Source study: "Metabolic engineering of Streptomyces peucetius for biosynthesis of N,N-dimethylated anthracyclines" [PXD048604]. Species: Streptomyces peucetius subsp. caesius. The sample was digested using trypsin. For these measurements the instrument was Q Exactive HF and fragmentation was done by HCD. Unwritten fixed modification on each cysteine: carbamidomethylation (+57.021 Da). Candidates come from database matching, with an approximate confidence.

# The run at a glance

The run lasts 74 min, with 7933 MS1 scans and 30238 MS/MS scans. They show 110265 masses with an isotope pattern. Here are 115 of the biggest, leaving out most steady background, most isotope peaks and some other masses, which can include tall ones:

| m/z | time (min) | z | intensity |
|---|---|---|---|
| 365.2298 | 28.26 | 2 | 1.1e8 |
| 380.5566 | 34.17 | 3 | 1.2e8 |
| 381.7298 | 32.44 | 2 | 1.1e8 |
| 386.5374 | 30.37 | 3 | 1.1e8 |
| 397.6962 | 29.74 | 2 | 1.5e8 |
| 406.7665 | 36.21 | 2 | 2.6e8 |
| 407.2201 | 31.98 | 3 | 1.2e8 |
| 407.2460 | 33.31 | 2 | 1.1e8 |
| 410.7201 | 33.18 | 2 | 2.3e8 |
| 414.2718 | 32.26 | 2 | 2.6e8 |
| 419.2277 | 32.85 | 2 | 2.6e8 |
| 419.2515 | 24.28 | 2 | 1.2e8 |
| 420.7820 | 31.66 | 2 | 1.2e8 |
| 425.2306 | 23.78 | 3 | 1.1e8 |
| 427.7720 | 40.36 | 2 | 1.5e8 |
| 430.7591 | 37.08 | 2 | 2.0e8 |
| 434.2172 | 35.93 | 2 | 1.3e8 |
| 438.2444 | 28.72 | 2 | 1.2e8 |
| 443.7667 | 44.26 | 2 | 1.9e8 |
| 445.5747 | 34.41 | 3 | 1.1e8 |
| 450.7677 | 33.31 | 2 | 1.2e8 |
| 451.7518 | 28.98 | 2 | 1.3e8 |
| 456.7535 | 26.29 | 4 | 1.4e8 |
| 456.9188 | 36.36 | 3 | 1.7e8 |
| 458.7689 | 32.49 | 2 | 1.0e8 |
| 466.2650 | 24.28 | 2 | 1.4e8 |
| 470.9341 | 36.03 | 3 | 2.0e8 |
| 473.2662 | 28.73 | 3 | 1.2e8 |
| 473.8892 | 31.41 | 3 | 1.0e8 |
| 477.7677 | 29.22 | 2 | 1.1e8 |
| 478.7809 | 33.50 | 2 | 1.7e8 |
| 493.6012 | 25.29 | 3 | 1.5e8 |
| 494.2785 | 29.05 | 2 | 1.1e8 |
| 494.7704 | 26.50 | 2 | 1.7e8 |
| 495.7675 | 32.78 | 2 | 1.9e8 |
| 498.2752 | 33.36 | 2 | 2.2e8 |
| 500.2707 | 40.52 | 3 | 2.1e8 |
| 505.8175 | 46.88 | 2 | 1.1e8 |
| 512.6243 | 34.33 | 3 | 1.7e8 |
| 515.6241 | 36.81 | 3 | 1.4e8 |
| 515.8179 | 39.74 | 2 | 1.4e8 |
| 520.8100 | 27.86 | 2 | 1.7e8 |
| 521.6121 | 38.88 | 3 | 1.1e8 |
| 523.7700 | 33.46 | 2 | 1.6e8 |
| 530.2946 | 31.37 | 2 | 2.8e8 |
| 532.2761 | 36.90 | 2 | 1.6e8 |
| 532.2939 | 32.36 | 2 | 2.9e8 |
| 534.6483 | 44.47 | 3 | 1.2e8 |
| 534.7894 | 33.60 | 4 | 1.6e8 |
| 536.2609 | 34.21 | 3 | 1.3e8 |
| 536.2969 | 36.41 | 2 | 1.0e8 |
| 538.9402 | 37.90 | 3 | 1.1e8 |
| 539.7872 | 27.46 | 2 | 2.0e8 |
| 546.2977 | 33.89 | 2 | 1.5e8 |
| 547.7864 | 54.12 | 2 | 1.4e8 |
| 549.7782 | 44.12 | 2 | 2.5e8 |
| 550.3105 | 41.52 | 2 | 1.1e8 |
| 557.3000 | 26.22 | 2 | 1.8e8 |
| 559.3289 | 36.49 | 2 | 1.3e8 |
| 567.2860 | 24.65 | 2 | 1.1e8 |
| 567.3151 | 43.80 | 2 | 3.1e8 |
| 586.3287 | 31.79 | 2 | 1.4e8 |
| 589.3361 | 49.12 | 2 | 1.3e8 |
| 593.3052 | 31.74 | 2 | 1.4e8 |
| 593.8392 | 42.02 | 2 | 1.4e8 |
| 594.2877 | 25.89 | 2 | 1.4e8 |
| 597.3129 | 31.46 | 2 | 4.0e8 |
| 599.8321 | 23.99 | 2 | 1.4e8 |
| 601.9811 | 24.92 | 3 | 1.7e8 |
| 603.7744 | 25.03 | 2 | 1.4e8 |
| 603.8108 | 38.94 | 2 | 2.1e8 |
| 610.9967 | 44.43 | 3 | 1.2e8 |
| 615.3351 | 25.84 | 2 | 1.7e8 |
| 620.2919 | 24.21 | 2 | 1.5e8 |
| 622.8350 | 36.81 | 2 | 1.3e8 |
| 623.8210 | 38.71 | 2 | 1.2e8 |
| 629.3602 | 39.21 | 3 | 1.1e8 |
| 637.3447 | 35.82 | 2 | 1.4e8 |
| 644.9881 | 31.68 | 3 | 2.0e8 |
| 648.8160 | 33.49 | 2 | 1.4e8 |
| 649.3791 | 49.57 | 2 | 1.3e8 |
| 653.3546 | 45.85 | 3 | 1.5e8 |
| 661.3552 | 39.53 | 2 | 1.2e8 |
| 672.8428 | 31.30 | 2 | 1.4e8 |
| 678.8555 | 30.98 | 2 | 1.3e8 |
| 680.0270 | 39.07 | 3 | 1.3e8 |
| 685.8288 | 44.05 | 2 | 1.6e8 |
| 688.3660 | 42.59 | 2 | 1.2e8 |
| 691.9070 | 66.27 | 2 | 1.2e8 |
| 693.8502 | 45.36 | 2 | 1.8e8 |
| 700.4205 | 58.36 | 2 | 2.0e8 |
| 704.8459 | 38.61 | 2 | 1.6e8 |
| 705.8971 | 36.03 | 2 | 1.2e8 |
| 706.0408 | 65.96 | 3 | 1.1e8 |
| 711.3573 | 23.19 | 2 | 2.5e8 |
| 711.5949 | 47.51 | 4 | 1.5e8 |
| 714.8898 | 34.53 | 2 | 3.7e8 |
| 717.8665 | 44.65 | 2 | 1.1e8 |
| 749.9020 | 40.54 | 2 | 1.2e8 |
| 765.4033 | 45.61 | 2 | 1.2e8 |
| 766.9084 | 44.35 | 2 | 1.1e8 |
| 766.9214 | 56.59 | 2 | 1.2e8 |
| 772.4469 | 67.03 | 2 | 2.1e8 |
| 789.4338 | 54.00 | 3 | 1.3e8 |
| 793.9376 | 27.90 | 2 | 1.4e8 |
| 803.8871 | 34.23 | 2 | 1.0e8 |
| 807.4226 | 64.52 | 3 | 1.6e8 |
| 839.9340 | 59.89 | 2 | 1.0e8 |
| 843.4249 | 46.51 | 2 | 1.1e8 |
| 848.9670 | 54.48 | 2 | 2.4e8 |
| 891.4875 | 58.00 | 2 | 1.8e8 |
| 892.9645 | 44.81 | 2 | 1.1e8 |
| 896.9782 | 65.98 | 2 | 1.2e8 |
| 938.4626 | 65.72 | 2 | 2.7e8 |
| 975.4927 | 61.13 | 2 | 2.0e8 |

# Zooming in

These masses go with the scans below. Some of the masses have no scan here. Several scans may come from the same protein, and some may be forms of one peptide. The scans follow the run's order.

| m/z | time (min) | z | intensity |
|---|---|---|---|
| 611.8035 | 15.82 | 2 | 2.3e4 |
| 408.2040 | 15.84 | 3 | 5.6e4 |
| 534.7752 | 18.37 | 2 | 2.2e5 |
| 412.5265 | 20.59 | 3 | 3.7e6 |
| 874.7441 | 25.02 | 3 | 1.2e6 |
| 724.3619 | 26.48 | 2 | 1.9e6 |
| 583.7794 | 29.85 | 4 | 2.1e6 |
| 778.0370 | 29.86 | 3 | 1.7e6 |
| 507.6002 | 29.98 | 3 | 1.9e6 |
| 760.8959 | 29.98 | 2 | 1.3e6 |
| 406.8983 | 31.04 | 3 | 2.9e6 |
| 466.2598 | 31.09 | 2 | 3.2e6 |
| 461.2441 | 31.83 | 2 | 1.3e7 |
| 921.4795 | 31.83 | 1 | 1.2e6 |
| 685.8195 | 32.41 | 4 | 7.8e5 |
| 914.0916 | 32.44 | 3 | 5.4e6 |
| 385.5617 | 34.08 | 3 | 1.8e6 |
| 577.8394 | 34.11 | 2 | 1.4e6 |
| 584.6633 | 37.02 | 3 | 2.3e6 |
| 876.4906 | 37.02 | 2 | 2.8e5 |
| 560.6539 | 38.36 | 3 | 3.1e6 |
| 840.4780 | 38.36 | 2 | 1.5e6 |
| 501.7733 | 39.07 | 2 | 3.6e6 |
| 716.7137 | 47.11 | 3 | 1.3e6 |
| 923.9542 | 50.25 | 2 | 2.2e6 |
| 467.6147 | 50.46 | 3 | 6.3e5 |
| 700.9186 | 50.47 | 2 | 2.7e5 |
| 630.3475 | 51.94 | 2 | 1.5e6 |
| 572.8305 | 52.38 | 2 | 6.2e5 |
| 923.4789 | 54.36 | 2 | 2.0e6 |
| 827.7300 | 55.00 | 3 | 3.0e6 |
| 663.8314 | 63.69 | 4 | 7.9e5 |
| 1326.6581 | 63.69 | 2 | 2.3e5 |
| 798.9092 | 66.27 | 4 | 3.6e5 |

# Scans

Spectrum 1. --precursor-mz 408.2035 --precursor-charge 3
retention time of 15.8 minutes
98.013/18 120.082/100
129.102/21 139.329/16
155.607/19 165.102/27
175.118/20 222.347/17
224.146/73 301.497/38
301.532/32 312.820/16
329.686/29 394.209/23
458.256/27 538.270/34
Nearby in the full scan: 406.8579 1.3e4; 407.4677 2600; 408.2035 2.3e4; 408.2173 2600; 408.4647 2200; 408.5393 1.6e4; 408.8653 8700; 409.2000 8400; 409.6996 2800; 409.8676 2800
Fragment ions:
175.118 y(1) +R
329.686 y(5)^2
394.209 y(6)^2 +E
458.256 y(7)^2 +K
538.270 y(8)^2 +C
120.082 imm F
Best match: FCKEPETRR
Assignment confidence: 0.90
Runners-up: n/a

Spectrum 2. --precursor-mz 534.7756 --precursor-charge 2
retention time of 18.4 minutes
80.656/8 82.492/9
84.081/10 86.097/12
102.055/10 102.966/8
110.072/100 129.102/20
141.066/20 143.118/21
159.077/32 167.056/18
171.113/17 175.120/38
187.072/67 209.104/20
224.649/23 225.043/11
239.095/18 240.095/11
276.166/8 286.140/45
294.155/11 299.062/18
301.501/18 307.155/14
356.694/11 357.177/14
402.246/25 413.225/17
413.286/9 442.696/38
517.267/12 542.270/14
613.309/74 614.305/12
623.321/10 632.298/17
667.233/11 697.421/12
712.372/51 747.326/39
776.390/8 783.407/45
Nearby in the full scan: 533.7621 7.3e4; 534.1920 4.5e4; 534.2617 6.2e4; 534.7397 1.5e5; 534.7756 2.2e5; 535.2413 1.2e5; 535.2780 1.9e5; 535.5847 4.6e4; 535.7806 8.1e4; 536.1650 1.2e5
Fragment ions:
175.120 y(1) +R
276.166 y(2) +T
413.225 y(3) +H
542.270 y(4) +E
613.309 y(5) +A
307.155 y(5)^2
712.372 y(6) +V
356.694 y(6)^2
783.407 y(7) +A
187.072 b(2) +GE
286.140 b(3) +V
357.177 b(4) +A
159.077 a(2)
143.118 int VA-28
171.113 int VA
102.055 imm E
110.072 imm H
Best match: GEVAVAEHTR
Assignment confidence: 0.99
Runners-up: n/a

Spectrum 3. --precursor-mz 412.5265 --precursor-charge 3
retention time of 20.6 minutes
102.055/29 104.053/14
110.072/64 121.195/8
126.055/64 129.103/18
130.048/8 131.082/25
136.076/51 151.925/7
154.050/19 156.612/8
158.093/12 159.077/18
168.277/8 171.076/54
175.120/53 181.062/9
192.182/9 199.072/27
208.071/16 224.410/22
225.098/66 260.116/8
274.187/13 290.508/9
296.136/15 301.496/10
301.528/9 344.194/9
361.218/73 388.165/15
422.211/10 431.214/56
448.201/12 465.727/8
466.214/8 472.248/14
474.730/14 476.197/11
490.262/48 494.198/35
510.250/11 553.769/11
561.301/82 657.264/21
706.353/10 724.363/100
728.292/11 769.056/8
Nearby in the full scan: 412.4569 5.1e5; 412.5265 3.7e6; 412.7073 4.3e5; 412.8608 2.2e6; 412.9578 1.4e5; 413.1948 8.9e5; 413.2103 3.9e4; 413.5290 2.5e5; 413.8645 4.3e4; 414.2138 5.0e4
Fragment ions: -
Best match: unassigned

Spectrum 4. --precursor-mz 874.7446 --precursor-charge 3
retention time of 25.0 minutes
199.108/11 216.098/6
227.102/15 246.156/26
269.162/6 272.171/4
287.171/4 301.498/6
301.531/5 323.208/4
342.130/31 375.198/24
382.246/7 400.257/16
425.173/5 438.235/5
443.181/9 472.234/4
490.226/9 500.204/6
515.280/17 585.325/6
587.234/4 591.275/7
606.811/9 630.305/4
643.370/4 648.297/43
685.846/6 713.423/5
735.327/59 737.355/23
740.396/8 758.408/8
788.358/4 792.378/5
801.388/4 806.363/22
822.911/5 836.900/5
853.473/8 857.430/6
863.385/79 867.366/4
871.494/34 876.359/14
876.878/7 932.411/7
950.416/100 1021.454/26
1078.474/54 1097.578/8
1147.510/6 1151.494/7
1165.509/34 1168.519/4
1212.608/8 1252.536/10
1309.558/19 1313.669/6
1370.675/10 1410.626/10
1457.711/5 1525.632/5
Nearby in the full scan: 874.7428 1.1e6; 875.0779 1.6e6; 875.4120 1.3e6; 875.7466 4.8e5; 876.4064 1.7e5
Fragment ions: -
Best match: unknown

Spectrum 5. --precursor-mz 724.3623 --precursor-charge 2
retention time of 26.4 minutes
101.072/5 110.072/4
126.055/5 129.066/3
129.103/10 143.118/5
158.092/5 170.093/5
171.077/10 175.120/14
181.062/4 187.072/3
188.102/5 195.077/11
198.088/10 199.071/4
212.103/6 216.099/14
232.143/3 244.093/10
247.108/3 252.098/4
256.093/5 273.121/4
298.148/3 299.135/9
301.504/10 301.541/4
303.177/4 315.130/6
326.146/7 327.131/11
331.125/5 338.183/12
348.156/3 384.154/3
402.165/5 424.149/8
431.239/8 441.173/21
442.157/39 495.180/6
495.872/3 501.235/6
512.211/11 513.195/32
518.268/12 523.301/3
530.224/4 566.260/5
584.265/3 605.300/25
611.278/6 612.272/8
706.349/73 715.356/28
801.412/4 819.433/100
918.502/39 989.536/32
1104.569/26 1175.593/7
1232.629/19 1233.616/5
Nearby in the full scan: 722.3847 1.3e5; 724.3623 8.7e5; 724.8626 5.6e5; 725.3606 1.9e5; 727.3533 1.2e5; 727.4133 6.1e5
Fragment ions:
175.120 y(1) +R
232.143 y(2) +G
303.177 y(3) +A
431.239 y(5) +GA
518.268 y(6) +S
605.300 y(7) +S
706.349 y(8) +T
819.433 y(9) +I
918.502 y(10) +V
989.536 y(11) +A
1104.569 y(12) +D
1175.593 y(13) +A
1232.629 y(14) +G
216.099 b(2) +QS
273.121 b(3) +G
530.224 b(6) +ADA
158.092 y(1)-17
501.235 y(6)-17
801.412 y(9)-18
198.088 b(2)-18
199.071 b(2)-17
256.093 b(3)-17
326.146 b(4)-18
327.131 b(4)-17
441.173 b(5)-18
442.157 b(5)-17
512.211 b(6)-18
513.195 b(6)-17
611.278 b(7)-18
612.272 b(7)-17
101.072 a(1)
188.102 a(2)
715.356 precursor-18^2
129.066 int GA
187.072 int AD
244.093 int GAD
315.130 int GADA
331.125 int SGAD
Best match: QSGADAVITSSGAAGR
Assignment confidence: 0.99
Runners-up: n/a

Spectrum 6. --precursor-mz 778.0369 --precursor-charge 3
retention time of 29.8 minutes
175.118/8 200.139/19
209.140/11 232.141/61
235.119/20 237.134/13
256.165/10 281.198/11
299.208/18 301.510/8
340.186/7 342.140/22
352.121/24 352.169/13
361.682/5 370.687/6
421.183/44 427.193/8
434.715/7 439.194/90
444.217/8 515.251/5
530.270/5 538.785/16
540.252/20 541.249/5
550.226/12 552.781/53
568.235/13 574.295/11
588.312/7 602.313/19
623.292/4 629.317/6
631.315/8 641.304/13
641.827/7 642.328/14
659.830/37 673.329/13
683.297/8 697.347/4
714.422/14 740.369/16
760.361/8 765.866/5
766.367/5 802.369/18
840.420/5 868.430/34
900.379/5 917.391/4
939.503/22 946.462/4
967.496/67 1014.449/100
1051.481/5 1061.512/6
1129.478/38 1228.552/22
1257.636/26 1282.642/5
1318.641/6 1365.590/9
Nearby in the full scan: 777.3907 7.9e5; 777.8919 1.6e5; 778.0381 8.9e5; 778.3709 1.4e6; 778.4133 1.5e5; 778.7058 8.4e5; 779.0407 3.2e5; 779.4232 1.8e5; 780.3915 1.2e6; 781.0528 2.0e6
Fragment ions:
175.118 y(1) +R
232.141 y(2) +G
444.217 y(4) +PD
515.251 y(5) +A
673.329 y(7) +AS
802.369 y(8) +E
917.391 y(9) +D
1014.449 y(10) +P
1129.478 y(11) +D
1228.552 y(12) +V
1365.590 y(13) +H
683.297 y(13)^2
540.252 b(6)
641.304 b(7) +T
740.369 b(8) +V
370.687 b(8)^2
868.430 b(9) +Q
434.715 b(9)^2
967.496 b(10) +V
552.781 b(11)^2 +H
602.313 b(12)^2 +V
1318.641 b(13) +D
659.830 b(13)^2
765.866 b(15)^2 +PD
427.193 y(4)-17
900.379 y(9)-17
1051.481 y(21)-17^2
623.292 b(7)-18
361.682 b(8)-18^2
939.503 a(10)
209.140 int VH-28
237.134 int VH
766.367 b(15)^2+i
Best match: RGGPGDTVQVHVDPDEASAPDGR
Assignment confidence: 0.99
Runners-up: n/a

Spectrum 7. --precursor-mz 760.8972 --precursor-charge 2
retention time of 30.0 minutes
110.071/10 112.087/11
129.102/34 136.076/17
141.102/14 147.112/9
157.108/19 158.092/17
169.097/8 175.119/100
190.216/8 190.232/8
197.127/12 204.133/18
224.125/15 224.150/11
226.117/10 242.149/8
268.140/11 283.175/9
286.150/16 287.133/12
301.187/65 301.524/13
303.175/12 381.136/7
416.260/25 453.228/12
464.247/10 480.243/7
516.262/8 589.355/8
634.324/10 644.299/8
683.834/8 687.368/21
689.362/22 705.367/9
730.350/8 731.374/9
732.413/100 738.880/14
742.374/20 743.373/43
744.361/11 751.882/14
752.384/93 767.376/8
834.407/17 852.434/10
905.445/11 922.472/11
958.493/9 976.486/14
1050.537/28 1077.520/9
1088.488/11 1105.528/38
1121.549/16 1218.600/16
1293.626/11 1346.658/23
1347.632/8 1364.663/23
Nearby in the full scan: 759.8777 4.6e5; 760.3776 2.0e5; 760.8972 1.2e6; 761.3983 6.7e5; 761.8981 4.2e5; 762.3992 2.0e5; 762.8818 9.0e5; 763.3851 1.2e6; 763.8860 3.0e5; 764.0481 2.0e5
Fragment ions:
175.119 y(1) +R
303.175 y(2) +Q
416.260 y(3) +L
687.368 y(6) +AAE
958.493 y(9) +AAE
1121.549 y(10) +Y
1293.626 y(12) +AT
1364.663 y(13) +A
634.324 b(6)
705.367 b(7) +A
834.407 b(8) +E
905.445 b(9) +A
453.228 b(9)^2
976.486 b(10) +A
1105.528 b(11) +E
1218.600 b(12) +L
1346.658 b(13) +Q
157.108 y(1)-18
158.092 y(1)-17
286.150 y(2)-17
1347.632 y(13)-17
1088.488 b(11)-17
751.882 precursor-18^2
752.384 precursor-17^2
242.149 int LQ
112.087 imm R-17
136.076 imm Y
Best match: RAATYAAEAAELQR
Assignment confidence: 0.99
Runners-up: n/a

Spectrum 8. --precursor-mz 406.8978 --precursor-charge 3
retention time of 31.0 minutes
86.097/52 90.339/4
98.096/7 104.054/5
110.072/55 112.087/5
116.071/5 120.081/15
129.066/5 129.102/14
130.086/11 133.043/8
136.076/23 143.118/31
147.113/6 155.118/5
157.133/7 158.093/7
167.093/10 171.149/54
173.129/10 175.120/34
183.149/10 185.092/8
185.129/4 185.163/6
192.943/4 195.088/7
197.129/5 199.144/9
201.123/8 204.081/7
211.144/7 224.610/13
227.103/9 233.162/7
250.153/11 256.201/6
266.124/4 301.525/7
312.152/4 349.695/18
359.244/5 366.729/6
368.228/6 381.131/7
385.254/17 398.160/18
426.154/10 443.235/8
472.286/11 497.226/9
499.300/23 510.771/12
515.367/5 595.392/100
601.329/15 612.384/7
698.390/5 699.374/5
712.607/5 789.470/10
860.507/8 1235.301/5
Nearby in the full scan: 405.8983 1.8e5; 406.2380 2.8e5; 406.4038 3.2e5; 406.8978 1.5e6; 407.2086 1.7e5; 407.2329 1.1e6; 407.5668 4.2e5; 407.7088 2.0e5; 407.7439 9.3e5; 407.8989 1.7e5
Fragment ions:
175.120 y(1) +R
385.254 y(3) +PL
595.392 y(5) +PL
366.729 y(6)^2 +H
789.470 y(7) +G
860.507 y(8) +A
510.771 y(9)^2 +C
199.144 b(2) +VV
158.093 y(1)-17
368.228 y(3)-17
171.149 a(2)
129.066 int AG
167.093 int GH-28
183.149 int PL-28
195.088 int GH
211.144 int PL
266.124 int AGH
426.154 int CAGH
86.097 imm L/I
110.072 imm H
112.087 imm R-17
133.043 imm C(cam)
Best match: VVCAGHPLPLR
Assignment confidence: 0.99
Runners-up: n/a

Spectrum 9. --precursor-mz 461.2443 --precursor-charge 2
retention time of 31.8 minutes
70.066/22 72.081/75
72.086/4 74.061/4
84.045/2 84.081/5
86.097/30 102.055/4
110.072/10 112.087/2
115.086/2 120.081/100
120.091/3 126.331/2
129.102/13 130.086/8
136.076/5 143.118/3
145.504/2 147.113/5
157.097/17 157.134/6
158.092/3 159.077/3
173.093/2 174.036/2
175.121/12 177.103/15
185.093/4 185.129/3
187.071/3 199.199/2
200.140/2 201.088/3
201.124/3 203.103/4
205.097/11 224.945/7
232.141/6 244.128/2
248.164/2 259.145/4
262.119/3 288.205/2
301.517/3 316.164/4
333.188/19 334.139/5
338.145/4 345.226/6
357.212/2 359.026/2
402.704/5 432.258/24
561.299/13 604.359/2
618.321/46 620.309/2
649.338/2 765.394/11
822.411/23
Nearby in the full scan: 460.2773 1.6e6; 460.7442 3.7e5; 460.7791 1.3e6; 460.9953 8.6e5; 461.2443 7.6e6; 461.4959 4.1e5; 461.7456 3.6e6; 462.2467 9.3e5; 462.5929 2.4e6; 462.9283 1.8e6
Fragment ions:
175.121 y(1) +R
232.141 y(2) +G
333.188 y(3) +T
432.258 y(4) +V
561.299 y(5) +E
618.321 y(6) +G
765.394 y(7) +F
822.411 y(8) +G
157.097 b(2) +VG
158.092 y(1)-17
316.164 y(3)-17
402.704 y(8)-18^2
129.102 a(2)
159.077 int TG
177.103 int GF-28
187.071 int GE
201.124 int VT
205.097 int GF
262.119 int GFG
334.139 int FGE
72.081 imm V
74.061 imm T
84.045 imm E-18
102.055 imm E
112.087 imm R-17
120.081 imm F
Best match: VGFGEVTGR
Assignment confidence: 0.99
Runners-up: n/a

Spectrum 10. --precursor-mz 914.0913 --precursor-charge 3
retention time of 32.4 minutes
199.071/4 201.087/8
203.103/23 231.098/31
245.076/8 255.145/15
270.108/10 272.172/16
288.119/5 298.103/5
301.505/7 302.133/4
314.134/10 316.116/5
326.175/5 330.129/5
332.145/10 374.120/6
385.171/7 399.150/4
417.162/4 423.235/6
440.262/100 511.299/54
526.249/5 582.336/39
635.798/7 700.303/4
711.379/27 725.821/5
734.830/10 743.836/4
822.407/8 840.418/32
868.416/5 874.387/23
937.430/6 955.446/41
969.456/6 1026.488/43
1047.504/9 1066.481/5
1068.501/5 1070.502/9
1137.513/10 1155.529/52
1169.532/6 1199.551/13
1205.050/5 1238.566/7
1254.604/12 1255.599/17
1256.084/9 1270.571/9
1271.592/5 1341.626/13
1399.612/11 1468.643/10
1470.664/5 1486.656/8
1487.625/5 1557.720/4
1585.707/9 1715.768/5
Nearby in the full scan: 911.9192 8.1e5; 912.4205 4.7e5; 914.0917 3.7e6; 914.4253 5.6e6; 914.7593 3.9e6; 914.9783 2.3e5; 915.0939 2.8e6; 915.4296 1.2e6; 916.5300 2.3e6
Fragment ions:
272.172 y(2) +PR
440.262 y(4) +PA
511.299 y(5) +A
582.336 y(6) +A
711.379 y(7) +E
840.418 y(8) +E
955.446 y(9) +D
1026.488 y(10) +A
1155.529 y(11) +E
1254.604 y(12) +V
1341.626 y(13) +S
1470.664 y(14) +E
1047.504 y(20)^2
1169.532 y(22)^2 +ED
1205.050 y(23)^2 +A
1255.599 y(24)^2 +T
231.098 b(2) +TE
332.145 b(3) +T
874.387 b(8)
1070.502 b(10) +PV
1199.551 b(11) +E
1270.571 b(12) +A
635.798 b(12)^2
1399.612 b(13) +E
1486.656 b(14) +S
743.836 b(14)^2
1585.707 b(15) +V
255.145 y(2)-17
423.235 y(4)-17
822.407 y(8)-18
937.430 y(9)-18
1137.513 y(11)-18
314.134 b(3)-18
385.171 b(4)-18
1468.643 b(14)-18
734.830 b(14)-18^2
203.103 a(2)
201.087 int AE
245.076 int ED
270.108 int AES-18
288.119 int AES
302.133 int ETA
330.129 int EAE
374.120 int DEE
417.162 int TAED
526.249 int PVEAE
Best match: TETAEDARPVEAESVEADEEAAPAPR
Assignment confidence: 0.99
Runners-up: n/a

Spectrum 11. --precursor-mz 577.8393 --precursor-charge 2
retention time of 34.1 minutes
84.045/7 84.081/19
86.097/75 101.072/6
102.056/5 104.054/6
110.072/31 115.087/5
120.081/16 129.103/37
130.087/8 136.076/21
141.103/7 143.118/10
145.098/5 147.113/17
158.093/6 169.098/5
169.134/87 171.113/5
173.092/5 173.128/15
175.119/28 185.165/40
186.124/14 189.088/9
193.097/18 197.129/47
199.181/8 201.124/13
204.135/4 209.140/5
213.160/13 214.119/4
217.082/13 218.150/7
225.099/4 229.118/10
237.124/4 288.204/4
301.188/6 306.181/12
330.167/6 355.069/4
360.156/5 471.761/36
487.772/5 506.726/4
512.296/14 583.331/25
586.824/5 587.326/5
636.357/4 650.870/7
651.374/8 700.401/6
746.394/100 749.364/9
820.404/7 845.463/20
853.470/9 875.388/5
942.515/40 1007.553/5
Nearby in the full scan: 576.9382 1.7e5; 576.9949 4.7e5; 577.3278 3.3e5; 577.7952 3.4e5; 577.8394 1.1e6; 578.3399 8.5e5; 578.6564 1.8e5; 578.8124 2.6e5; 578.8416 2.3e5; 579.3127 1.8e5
Fragment ions:
175.119 y(1) +R
288.204 y(2) +L
512.296 y(4) +SH
583.331 y(5) +A
746.394 y(6) +Y
845.463 y(7) +V
942.515 y(8) +P
471.761 y(8)^2
213.160 b(2) +VI
158.093 y(1)-17
185.165 a(2)
169.134 int PV-28
197.129 int PV
225.099 int SH
86.097 imm L/I
110.072 imm H
136.076 imm Y
Best match: VIPVYASHLR
Assignment confidence: 0.99
Runners-up: n/a

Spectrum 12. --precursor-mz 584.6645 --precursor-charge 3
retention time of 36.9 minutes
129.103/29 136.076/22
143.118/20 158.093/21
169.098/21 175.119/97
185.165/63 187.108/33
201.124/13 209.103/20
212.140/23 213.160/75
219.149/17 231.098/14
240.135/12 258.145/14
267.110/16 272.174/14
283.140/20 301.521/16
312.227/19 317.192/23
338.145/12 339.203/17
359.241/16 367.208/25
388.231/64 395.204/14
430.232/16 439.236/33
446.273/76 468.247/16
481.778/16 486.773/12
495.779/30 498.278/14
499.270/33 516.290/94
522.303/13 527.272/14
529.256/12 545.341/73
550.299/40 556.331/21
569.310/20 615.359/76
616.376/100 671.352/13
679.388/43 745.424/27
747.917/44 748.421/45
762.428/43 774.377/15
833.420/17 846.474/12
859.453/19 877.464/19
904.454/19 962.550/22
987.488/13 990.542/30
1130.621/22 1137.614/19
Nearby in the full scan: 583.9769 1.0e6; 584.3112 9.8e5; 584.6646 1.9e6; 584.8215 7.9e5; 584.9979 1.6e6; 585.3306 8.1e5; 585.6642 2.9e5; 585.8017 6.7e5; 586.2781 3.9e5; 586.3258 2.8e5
Fragment ions:
175.119 y(1) +R
317.192 y(3) +AA
388.231 y(4) +A
516.290 y(5) +Q
615.359 y(6) +V
762.428 y(7) +F
962.550 y(9) +SL
481.778 y(9)^2
1130.621 y(11) +PA
679.388 y(13)^2 +AR
747.917 y(14)^2 +H
258.145 b(3) +SGL
395.204 b(4) +H
877.464 b(9)
439.236 b(9)^2
990.542 b(10) +L
495.779 b(10)^2
1137.614 b(11) +F
569.310 b(11)^2
158.093 y(1)-17
240.135 b(3)-18
859.453 b(9)-18
430.232 b(9)-18^2
486.773 b(10)-18^2
367.208 a(4)
169.098 int PA
201.124 int SL
209.103 int HA
748.421 y(14)^2+i
Best match: SGLHARPASLFVQAAAR
Assignment confidence: 0.99
Runners-up: n/a
Another precursor seems to contribute: VIEHAPEGATEAVSALR, charge 3, m/z 583.98; its peaks: b(2) 213.160, y(3) 359.241, y(4) 446.273, y(5) 545.341, b(5) 550.299, y(6) 616.376, y(7) 745.424, b(8) 833.420, y(8) 846.474, b(9) 904.454

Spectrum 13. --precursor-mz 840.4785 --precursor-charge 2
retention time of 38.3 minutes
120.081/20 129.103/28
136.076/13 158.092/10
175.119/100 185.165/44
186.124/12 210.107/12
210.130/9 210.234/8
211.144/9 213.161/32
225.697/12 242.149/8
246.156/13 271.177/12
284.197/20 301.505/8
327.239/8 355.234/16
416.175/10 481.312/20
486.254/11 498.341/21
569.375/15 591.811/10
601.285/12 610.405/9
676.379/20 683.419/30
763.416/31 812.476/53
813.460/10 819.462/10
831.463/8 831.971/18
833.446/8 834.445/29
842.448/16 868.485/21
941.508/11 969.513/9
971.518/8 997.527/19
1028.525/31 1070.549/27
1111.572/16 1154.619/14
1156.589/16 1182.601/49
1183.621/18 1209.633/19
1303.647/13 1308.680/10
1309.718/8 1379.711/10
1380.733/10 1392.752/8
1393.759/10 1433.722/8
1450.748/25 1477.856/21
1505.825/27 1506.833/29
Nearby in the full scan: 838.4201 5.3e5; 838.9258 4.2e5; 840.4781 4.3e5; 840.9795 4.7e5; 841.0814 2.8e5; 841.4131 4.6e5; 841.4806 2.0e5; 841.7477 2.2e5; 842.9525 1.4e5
Fragment ions:
175.119 y(1) +R
498.341 y(4) +PLL
569.375 y(5) +A
683.419 y(6) +N
812.476 y(7) +E
941.508 y(8) +E
1070.549 y(9) +E
213.161 b(2) +IV
284.197 b(3) +A
355.234 b(4) +A
610.405 b(6) +VR
868.485 b(8) +EE
997.527 b(9) +E
1111.572 b(10) +N
1182.601 b(11) +A
591.811 b(11)^2
1392.752 b(13) +PL
1505.825 b(14) +L
158.092 y(1)-17
271.177 y(2)-17
481.312 y(4)-17
1209.633 y(10)-17
1308.680 y(11)-17
1379.711 y(12)-17
1450.748 y(13)-17
185.165 a(2)
327.239 a(4)
1154.619 a(11)
831.463 precursor-18^2
831.971 precursor-17^2
211.144 int PL
242.149 int VAA
1393.759 b(13)+i
1506.833 b(14)+i
Best match: IVAAVREEENAPLLR
Assignment confidence: 0.99
Runners-up: n/a
Another precursor seems to contribute: GKDDGKGGDQIFFQGHASPGIYAR, charge 3, m/z 841.08; its peaks: b(2) 186.124, y(2) 246.156, b(4) 416.175, y(6) 676.379, y(7) 763.416, y(8) 834.445, y(10) 1028.525, y(11) 1156.589, y(12) 1303.647

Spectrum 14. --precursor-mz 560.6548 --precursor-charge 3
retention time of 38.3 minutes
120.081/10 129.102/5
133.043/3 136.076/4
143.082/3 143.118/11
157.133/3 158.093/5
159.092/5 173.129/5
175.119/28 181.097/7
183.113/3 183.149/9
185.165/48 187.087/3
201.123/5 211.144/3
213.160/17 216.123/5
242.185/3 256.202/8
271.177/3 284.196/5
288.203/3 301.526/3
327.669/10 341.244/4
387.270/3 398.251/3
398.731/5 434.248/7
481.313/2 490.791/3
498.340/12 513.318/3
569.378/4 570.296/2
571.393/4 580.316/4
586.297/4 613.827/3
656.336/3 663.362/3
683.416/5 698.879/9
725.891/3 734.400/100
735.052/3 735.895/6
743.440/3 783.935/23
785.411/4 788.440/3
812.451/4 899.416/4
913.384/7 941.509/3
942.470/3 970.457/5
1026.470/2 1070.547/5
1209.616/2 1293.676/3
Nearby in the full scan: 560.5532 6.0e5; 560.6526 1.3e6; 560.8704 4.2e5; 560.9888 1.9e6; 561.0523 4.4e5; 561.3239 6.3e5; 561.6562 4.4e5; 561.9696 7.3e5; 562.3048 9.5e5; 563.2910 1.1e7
The same neutral mass as scan 13, at another charge and at about the same time. The peaks in common include that scan's b(2), b(3), y(1), y(4), y(5), y(6), y(8) and y(9).
Fragment ions:
175.119 y(1) +R
288.203 y(2) +L
498.340 y(4) +PL
569.378 y(5) +A
683.416 y(6) +N
941.509 y(8) +EE
1070.547 y(9) +E
613.827 y(10)^2 +R
663.362 y(11)^2 +V
698.879 y(12)^2 +A
734.400 y(13)^2 +A
783.935 y(14)^2 +V
213.160 b(2) +IV
284.196 b(3) +A
158.093 y(1)-17
271.177 y(2)-17
481.313 y(4)-17
1209.616 y(10)-17
725.891 y(13)-17^2
185.165 a(2)
256.202 a(3)
143.082 int AA
183.149 int PL-28
211.144 int PL
398.251 int AAVR
Best match: IVAAVREEENAPLLR
Assignment confidence: 0.99
Runners-up: n/a

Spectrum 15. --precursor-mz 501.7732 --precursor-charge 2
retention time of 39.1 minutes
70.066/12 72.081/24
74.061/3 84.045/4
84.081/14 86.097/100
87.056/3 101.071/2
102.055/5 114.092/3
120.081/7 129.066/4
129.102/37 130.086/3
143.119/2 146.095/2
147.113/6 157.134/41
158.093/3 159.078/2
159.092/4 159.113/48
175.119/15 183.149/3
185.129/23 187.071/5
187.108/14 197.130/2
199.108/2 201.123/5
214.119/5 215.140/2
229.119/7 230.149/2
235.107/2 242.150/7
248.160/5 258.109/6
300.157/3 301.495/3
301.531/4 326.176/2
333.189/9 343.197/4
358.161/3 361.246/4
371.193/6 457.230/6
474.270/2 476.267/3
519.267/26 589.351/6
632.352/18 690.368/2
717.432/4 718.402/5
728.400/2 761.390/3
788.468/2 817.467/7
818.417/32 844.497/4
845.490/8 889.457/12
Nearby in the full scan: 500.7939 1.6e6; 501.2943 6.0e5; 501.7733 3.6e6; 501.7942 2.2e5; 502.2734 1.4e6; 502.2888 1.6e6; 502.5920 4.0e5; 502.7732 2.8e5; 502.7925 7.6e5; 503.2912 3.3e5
Fragment ions:
175.119 y(1) +R
333.189 y(3) +SA
519.267 y(4) +W
632.352 y(5) +I
761.390 y(6) +E
818.417 y(7) +G
889.457 y(8) +A
185.129 b(2) +LA
242.150 b(3) +G
371.193 b(4) +E
158.093 y(1)-17
157.134 a(2)
343.197 a(4)
101.071 int AG-28
129.066 int AG
159.078 int SA
187.071 int GE
258.109 int AGE
300.157 int GEI
84.045 imm E-18
86.097 imm L/I
102.055 imm E
159.092 imm W
Best match: LAGEIWSAR
Assignment confidence: 0.99
Runners-up: n/a

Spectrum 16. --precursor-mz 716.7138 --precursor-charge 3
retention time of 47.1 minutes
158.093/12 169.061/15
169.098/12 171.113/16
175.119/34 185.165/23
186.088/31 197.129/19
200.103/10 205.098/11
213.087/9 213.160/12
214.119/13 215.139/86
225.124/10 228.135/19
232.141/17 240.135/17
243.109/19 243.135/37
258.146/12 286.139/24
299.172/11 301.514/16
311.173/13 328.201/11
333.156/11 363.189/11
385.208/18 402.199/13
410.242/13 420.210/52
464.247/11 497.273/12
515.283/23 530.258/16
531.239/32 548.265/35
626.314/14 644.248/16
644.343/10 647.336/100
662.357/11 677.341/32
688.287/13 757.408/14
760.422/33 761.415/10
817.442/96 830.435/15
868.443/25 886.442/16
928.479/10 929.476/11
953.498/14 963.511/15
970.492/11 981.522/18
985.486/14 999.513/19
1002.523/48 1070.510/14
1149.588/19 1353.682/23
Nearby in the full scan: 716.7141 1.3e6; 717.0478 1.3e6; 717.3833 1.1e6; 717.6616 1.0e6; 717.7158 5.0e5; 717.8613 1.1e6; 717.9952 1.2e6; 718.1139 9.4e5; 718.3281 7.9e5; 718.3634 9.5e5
Fragment ions:
363.189 y(3) +SEK
420.210 y(4) +G
548.265 y(5) +Q
647.336 y(6) +V
760.422 y(7) +I
817.442 y(8) +G
1002.523 y(10) +GQ
1149.588 y(11) +F
953.498 y(18)^2
243.135 b(2) +EI
886.442 b(8)
258.146 y(2)-18
402.199 y(4)-18
530.258 y(5)-18
531.239 y(5)-17
928.479 y(9)-17
464.247 y(9)-18^2
985.486 y(10)-17
225.124 b(2)-18
868.443 b(8)-18
981.522 b(9)-18
215.139 a(2)
158.093 int GQ-28
171.113 int GI
185.165 int IV-28
186.088 int GQ
205.098 int FG
213.160 int IV
228.135 int VQ
243.109 int GQG
299.172 int QGI
333.156 int FGQ
929.476 y(9)-17+i
Best match: EILEKGDTLFGQGIVQGSEK
Assignment confidence: 0.99
Runners-up: n/a

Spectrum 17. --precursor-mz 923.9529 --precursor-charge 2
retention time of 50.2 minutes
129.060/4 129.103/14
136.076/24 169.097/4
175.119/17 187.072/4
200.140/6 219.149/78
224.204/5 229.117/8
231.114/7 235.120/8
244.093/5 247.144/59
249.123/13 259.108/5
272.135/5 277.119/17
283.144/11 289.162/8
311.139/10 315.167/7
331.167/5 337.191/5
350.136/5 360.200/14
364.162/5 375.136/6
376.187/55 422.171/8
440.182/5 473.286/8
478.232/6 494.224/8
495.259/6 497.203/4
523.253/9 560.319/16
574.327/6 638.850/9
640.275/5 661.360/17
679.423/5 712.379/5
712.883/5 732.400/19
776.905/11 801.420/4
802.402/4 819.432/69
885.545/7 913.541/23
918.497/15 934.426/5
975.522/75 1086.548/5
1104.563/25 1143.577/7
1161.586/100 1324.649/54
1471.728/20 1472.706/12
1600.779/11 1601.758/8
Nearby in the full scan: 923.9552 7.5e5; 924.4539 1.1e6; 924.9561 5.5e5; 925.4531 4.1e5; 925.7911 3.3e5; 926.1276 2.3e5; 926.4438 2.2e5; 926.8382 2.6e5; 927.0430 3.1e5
Fragment ions:
175.119 y(1) +R
289.162 y(2) +N
360.200 y(3) +A
473.286 y(4) +L
560.319 y(5) +S
661.360 y(6) +T
732.400 y(7) +A
819.432 y(8) +S
918.497 y(9) +V
975.522 y(10) +G
1104.563 y(11) +E
1161.586 y(12) +G
1324.649 y(13) +Y
1471.728 y(14) +F
247.144 b(2) +FV
376.187 b(3) +E
523.253 b(4) +F
272.135 y(2)-17
801.420 y(8)-18
802.402 y(8)-17
1086.548 y(11)-18
1143.577 y(12)-18
219.149 a(2)
495.259 a(4)
187.072 int GE
229.117 int VE
244.093 int GEG
249.123 int EF-28
259.108 int EF-18
277.119 int EF
283.144 int FY-28
311.139 int FY
315.167 int GVSA
350.136 int YGE
422.171 int EFY-18
440.182 int EFY
497.203 int EFYG
136.076 imm Y
Best match: FVEFYGEGVSATSLANR
Assignment confidence: 0.99
Runners-up: n/a

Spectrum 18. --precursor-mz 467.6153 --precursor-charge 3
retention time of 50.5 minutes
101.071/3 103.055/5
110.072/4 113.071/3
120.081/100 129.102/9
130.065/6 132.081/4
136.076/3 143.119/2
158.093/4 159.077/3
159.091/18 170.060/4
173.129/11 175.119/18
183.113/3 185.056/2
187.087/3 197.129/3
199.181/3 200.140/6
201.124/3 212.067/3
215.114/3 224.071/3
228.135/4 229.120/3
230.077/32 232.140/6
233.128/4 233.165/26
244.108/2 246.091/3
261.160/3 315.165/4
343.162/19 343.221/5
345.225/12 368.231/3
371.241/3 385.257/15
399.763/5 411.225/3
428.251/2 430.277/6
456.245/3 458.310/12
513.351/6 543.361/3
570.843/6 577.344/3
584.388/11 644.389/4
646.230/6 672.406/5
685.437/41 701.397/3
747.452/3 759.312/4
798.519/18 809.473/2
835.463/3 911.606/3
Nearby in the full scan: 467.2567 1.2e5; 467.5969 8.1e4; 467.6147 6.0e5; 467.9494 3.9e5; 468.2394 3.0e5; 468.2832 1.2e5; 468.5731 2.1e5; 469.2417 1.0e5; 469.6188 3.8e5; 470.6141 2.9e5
Fragment ions:
175.119 y(1) +R
385.257 y(3) +PL
513.351 y(4) +K
584.388 y(5) +A
685.437 y(6) +T
343.221 y(6)^2
798.519 y(7) +I
399.763 y(7)^2
911.606 y(8) +L
570.843 y(10)^2 +DN
261.160 b(2) +FL
158.093 y(1)-17
368.231 y(3)-17
233.165 a(2)
200.140 int AK
201.124 int LD-28
228.135 int NL
229.120 int LD
230.077 int DN
343.162 int LDN
456.245 int LDNL
120.081 imm F
Best match: FLDNLITAKPLR
Assignment confidence: 0.99
Runners-up: n/a
Another precursor seems to contribute: KDDDGDIWLLGR, charge 3, m/z 468.24; its peaks: y(2) 232.140, y(3) 345.225, y(4) 458.310, y(5) 644.389, b(6) 646.230, b(7) 759.312

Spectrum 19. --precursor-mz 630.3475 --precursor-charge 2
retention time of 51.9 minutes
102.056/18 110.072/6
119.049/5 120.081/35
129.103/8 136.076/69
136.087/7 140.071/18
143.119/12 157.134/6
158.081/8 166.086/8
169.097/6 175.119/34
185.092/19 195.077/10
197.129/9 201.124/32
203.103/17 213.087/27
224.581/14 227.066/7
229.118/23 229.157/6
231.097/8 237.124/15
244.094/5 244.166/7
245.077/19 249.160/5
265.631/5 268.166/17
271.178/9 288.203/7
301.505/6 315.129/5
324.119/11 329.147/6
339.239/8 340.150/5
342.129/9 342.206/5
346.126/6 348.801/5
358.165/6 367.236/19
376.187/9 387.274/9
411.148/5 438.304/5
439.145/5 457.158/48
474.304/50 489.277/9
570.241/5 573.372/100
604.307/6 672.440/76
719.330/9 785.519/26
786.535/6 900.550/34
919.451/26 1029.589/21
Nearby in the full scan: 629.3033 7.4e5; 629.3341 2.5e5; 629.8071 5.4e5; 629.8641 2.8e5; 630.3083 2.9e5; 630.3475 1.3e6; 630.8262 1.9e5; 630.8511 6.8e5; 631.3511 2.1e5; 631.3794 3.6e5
Fragment ions:
175.119 y(1) +R
288.203 y(2) +L
387.274 y(3) +V
474.304 y(4) +S
573.372 y(5) +V
672.440 y(6) +V
785.519 y(7) +L
900.550 y(8) +D
1029.589 y(9) +E
231.097 b(2) +ET
271.178 y(2)-17
213.087 b(2)-18
342.129 b(3)-18
457.158 b(4)-18
570.241 b(5)-18
102.056 a(1)
203.103 a(2)
227.066 int ED-18
245.077 int ED
346.126 int TED
Best match: ETEDLVVSVLR
Assignment confidence: 0.99
Runners-up: n/a
Another precursor seems to contribute: DLISLDDISGGR, charge 2, m/z 630.83; its peaks: b(2) 229.118, y(5) 489.277, y(6) 604.307, y(7) 719.330, y(9) 919.451

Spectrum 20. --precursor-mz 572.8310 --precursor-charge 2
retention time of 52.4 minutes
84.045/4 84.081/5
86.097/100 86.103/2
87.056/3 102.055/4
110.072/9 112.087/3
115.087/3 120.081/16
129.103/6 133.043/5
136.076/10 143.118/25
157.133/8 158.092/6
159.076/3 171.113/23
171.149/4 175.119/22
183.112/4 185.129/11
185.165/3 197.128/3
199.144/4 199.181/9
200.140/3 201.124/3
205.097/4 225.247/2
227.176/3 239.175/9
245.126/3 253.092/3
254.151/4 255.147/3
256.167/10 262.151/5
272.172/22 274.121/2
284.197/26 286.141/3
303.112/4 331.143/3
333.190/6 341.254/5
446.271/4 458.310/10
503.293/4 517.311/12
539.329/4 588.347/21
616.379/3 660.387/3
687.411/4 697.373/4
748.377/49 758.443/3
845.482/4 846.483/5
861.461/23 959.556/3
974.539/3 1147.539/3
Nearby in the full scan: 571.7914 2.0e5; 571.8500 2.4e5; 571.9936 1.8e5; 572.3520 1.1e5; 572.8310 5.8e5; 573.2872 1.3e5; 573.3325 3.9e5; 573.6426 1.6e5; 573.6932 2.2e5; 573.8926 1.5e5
Fragment ions:
175.119 y(1) +R
262.151 y(2) +S
333.190 y(3) +A
446.271 y(4) +L
517.311 y(5) +A
588.347 y(6) +A
748.377 y(7) +C
861.461 y(8) +L
974.539 y(9) +L
171.113 b(2) +GL
284.197 b(3) +L
158.092 y(1)-17
245.126 y(2)-17
143.118 a(2)
157.133 int AL-28
159.076 int AS
185.129 int AL
199.181 int LL-28
227.176 int LL
256.167 int AAL
274.121 int LC
303.112 int CAA
86.097 imm L/I
112.087 imm R-17
133.043 imm C(cam)
Best match: GLLLCAALASR
Assignment confidence: 0.99
Runners-up: n/a

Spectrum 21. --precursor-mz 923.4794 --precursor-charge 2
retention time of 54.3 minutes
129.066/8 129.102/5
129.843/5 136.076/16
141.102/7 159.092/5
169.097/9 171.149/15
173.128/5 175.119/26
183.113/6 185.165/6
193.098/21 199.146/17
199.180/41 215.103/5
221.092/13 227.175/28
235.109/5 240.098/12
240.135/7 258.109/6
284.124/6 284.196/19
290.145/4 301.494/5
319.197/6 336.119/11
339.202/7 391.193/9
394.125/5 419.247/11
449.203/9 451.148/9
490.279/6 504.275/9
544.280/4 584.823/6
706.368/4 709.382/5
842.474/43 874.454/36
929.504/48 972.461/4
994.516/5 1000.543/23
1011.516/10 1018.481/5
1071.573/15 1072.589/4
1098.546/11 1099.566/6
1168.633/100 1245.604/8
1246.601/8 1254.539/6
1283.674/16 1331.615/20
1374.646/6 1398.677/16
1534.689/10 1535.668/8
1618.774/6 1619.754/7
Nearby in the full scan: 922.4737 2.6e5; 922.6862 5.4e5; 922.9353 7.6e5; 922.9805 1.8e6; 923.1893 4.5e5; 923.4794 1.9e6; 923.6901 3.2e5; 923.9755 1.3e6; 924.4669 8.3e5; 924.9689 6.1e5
Fragment ions:
175.119 y(1) +R
290.145 y(2) +D
391.193 y(3) +T
504.275 y(4) +L
842.474 y(7) +PLQ
929.504 y(8) +S
1000.543 y(9) +A
1071.573 y(10) +A
1168.633 y(11) +P
584.823 y(11)^2
1283.674 y(12) +D
1398.677 y(13) +D
1618.774 y(15) +GY
227.175 b(2) +LL
284.196 b(3) +G
544.280 b(5)-18
199.180 a(2)
141.102 int PA-28
169.097 int PA
193.098 int GY-28
221.092 int GY
240.135 int PAA
284.124 int DPA
336.119 int GYD
339.202 int PLQ
394.125 int YDD
449.203 int LGYD
451.148 int GYDD
136.076 imm Y
Best match: LLGYDDPAASPLQLTDR isolated at M+1
Assignment confidence: 0.99
Runners-up: n/a

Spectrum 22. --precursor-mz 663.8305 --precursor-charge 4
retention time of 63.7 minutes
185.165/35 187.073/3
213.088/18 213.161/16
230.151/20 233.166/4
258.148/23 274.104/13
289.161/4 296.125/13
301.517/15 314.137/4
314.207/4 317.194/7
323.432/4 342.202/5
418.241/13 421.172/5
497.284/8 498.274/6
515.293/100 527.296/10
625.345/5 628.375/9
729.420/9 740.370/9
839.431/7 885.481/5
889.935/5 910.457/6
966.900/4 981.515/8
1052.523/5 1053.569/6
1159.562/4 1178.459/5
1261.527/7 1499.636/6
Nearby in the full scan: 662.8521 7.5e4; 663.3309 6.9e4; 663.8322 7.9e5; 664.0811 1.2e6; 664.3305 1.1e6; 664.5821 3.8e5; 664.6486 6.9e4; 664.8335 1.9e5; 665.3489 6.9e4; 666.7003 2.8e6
Fragment ions:
317.194 y(3) +AAR
418.241 y(4) +T
515.293 y(5) +P
258.148 y(5)^2
628.375 y(6) +L
729.420 y(7) +T
213.161 b(2) +LV
314.207 b(3) +T
497.284 y(5)-18
498.274 y(5)-17
1159.562 b(20)-18^2
185.165 a(2)
213.088 int PD
274.104 int TGD
296.125 int PDT-18
314.137 int PDT
421.172 int TGDF
Best match: LVTGDFLEYLRDECPDTLPTAAR
Assignment confidence: 0.90
Runners-up: n/a

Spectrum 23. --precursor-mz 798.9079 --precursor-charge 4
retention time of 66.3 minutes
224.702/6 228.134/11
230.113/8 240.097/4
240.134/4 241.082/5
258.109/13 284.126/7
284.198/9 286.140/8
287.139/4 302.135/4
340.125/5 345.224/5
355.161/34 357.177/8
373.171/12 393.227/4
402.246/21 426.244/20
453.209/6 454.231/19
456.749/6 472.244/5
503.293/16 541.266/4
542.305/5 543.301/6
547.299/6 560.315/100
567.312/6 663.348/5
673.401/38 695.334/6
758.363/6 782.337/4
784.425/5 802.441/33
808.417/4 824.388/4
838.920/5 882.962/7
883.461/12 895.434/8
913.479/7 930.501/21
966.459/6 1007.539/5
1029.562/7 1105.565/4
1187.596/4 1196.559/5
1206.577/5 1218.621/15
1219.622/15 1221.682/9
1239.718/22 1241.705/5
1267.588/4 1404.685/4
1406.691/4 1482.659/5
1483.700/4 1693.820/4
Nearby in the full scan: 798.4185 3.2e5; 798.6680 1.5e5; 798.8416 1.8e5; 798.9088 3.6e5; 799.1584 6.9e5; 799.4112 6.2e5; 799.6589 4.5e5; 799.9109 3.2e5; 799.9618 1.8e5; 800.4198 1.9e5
Fragment ions:
345.224 y(3) +GLR
402.246 y(4) +G
503.293 y(5) +T
560.315 y(6) +G
673.401 y(7) +L
802.441 y(8) +E
930.501 y(9) +Q
1029.562 y(10) +V
286.140 b(3) +ADV
373.171 b(4) +S
472.244 b(5) +V
758.363 b(8) +SQA
542.305 y(6)-18
784.425 y(8)-18
913.479 y(9)-17
456.749 y(9)-18^2
355.161 b(4)-18
454.231 b(5)-18
541.266 b(6)-18
1483.700 b(15)-18
228.134 int VQ
230.113 int QE-28
240.097 int QE-18
258.109 int QE
284.126 int DVS-18
302.135 int DVS
340.125 int SDH
357.177 int VQE
453.209 int ISDH
567.312 int PIVQE
Best match: ADVSVSQATEAAEEISDHIPIVQELGTGGLR
Assignment confidence: 0.90
Runners-up: n/a

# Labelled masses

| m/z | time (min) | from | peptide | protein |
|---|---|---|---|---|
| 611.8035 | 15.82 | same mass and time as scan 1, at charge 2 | FCKEPETRR | - |
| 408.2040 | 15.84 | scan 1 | FCKEPETRR | - |
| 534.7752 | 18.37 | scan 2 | GEVAVAEHTR | - |
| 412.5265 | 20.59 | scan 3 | unassigned | - |
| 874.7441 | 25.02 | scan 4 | unassigned | - |
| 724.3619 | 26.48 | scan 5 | QSGADAVITSSGAAGR | Potassium channel family protein (A0ABY6IAU8) |
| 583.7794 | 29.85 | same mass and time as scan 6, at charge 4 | RGGPGDTVQVHVDPDEASAPDGR | - |
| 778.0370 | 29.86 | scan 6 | RGGPGDTVQVHVDPDEASAPDGR | - |
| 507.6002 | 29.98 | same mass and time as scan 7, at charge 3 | RAATYAAEAAELQR | - |
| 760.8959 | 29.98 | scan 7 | RAATYAAEAAELQR | - |
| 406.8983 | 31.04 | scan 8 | VVCAGHPLPLR | SpoIIE family protein phosphatase (A0ABY6ICR1) |
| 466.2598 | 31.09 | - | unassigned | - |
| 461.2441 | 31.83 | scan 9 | VGFGEVTGR | - |
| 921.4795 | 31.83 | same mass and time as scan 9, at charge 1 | VGFGEVTGR | - |
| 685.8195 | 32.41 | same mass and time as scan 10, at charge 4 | TETAEDARPVEAESVEADEEAAPAPR | - |
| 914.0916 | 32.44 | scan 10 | TETAEDARPVEAESVEADEEAAPAPR | - |
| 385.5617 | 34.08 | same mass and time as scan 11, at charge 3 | VIPVYASHLR | SpoIIE family protein phosphatase (A0ABY6ICR1) |
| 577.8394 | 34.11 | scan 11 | VIPVYASHLR | SpoIIE family protein phosphatase (A0ABY6ICR1) |
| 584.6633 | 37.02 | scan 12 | SGLHARPASLFVQAAAR | - |
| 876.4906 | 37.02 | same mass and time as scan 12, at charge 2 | SGLHARPASLFVQAAAR | - |
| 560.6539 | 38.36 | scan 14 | IVAAVREEENAPLLR | Potassium channel family protein (A0ABY6IAU8) |
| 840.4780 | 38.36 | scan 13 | IVAAVREEENAPLLR | Potassium channel family protein (A0ABY6IAU8) |
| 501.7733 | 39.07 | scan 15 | LAGEIWSAR | NfeD family protein (A0ABY6I5W7) |
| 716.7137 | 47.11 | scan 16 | EILEKGDTLFGQGIVQGSEK | - |
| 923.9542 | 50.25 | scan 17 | FVEFYGEGVSATSLANR | - |
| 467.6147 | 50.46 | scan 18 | FLDNLITAKPLR | - |
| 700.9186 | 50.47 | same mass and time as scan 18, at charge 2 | FLDNLITAKPLR | - |
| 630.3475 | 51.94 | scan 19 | ETEDLVVSVLR | Potassium channel family protein (A0ABY6IAU8) |
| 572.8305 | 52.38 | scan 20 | GLLLCAALASR | SpoIIE family protein phosphatase (A0ABY6ICR1) |
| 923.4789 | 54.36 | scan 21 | LLGYDDPAASPLQLTDR isolated at M+1 | Potassium channel family protein (A0ABY6IAU8) |
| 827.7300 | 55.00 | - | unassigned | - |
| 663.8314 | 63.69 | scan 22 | LVTGDFLEYLRDECPDTLPTAAR | - |
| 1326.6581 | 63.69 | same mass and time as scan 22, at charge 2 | LVTGDFLEYLRDECPDTLPTAAR | - |
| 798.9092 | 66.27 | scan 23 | ADVSVSQATEAAEEISDHIPIVQELGTGGLR | - |

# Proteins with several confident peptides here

- Scans 5, 13, 14, 19 and 21: 4 peptides of Potassium channel family protein (OGH68_18905, A0ABY6IAU8). These scans cover residues 239-269, 312-322 and 326-342 of its 359 residues.
- Scans 8, 11 and 20: 3 peptides of SpoIIE family protein phosphatase (OGH68_27190, A0ABY6ICR1). These scans cover residues 115-125, 243-252 and 766-776 of its 884 residues.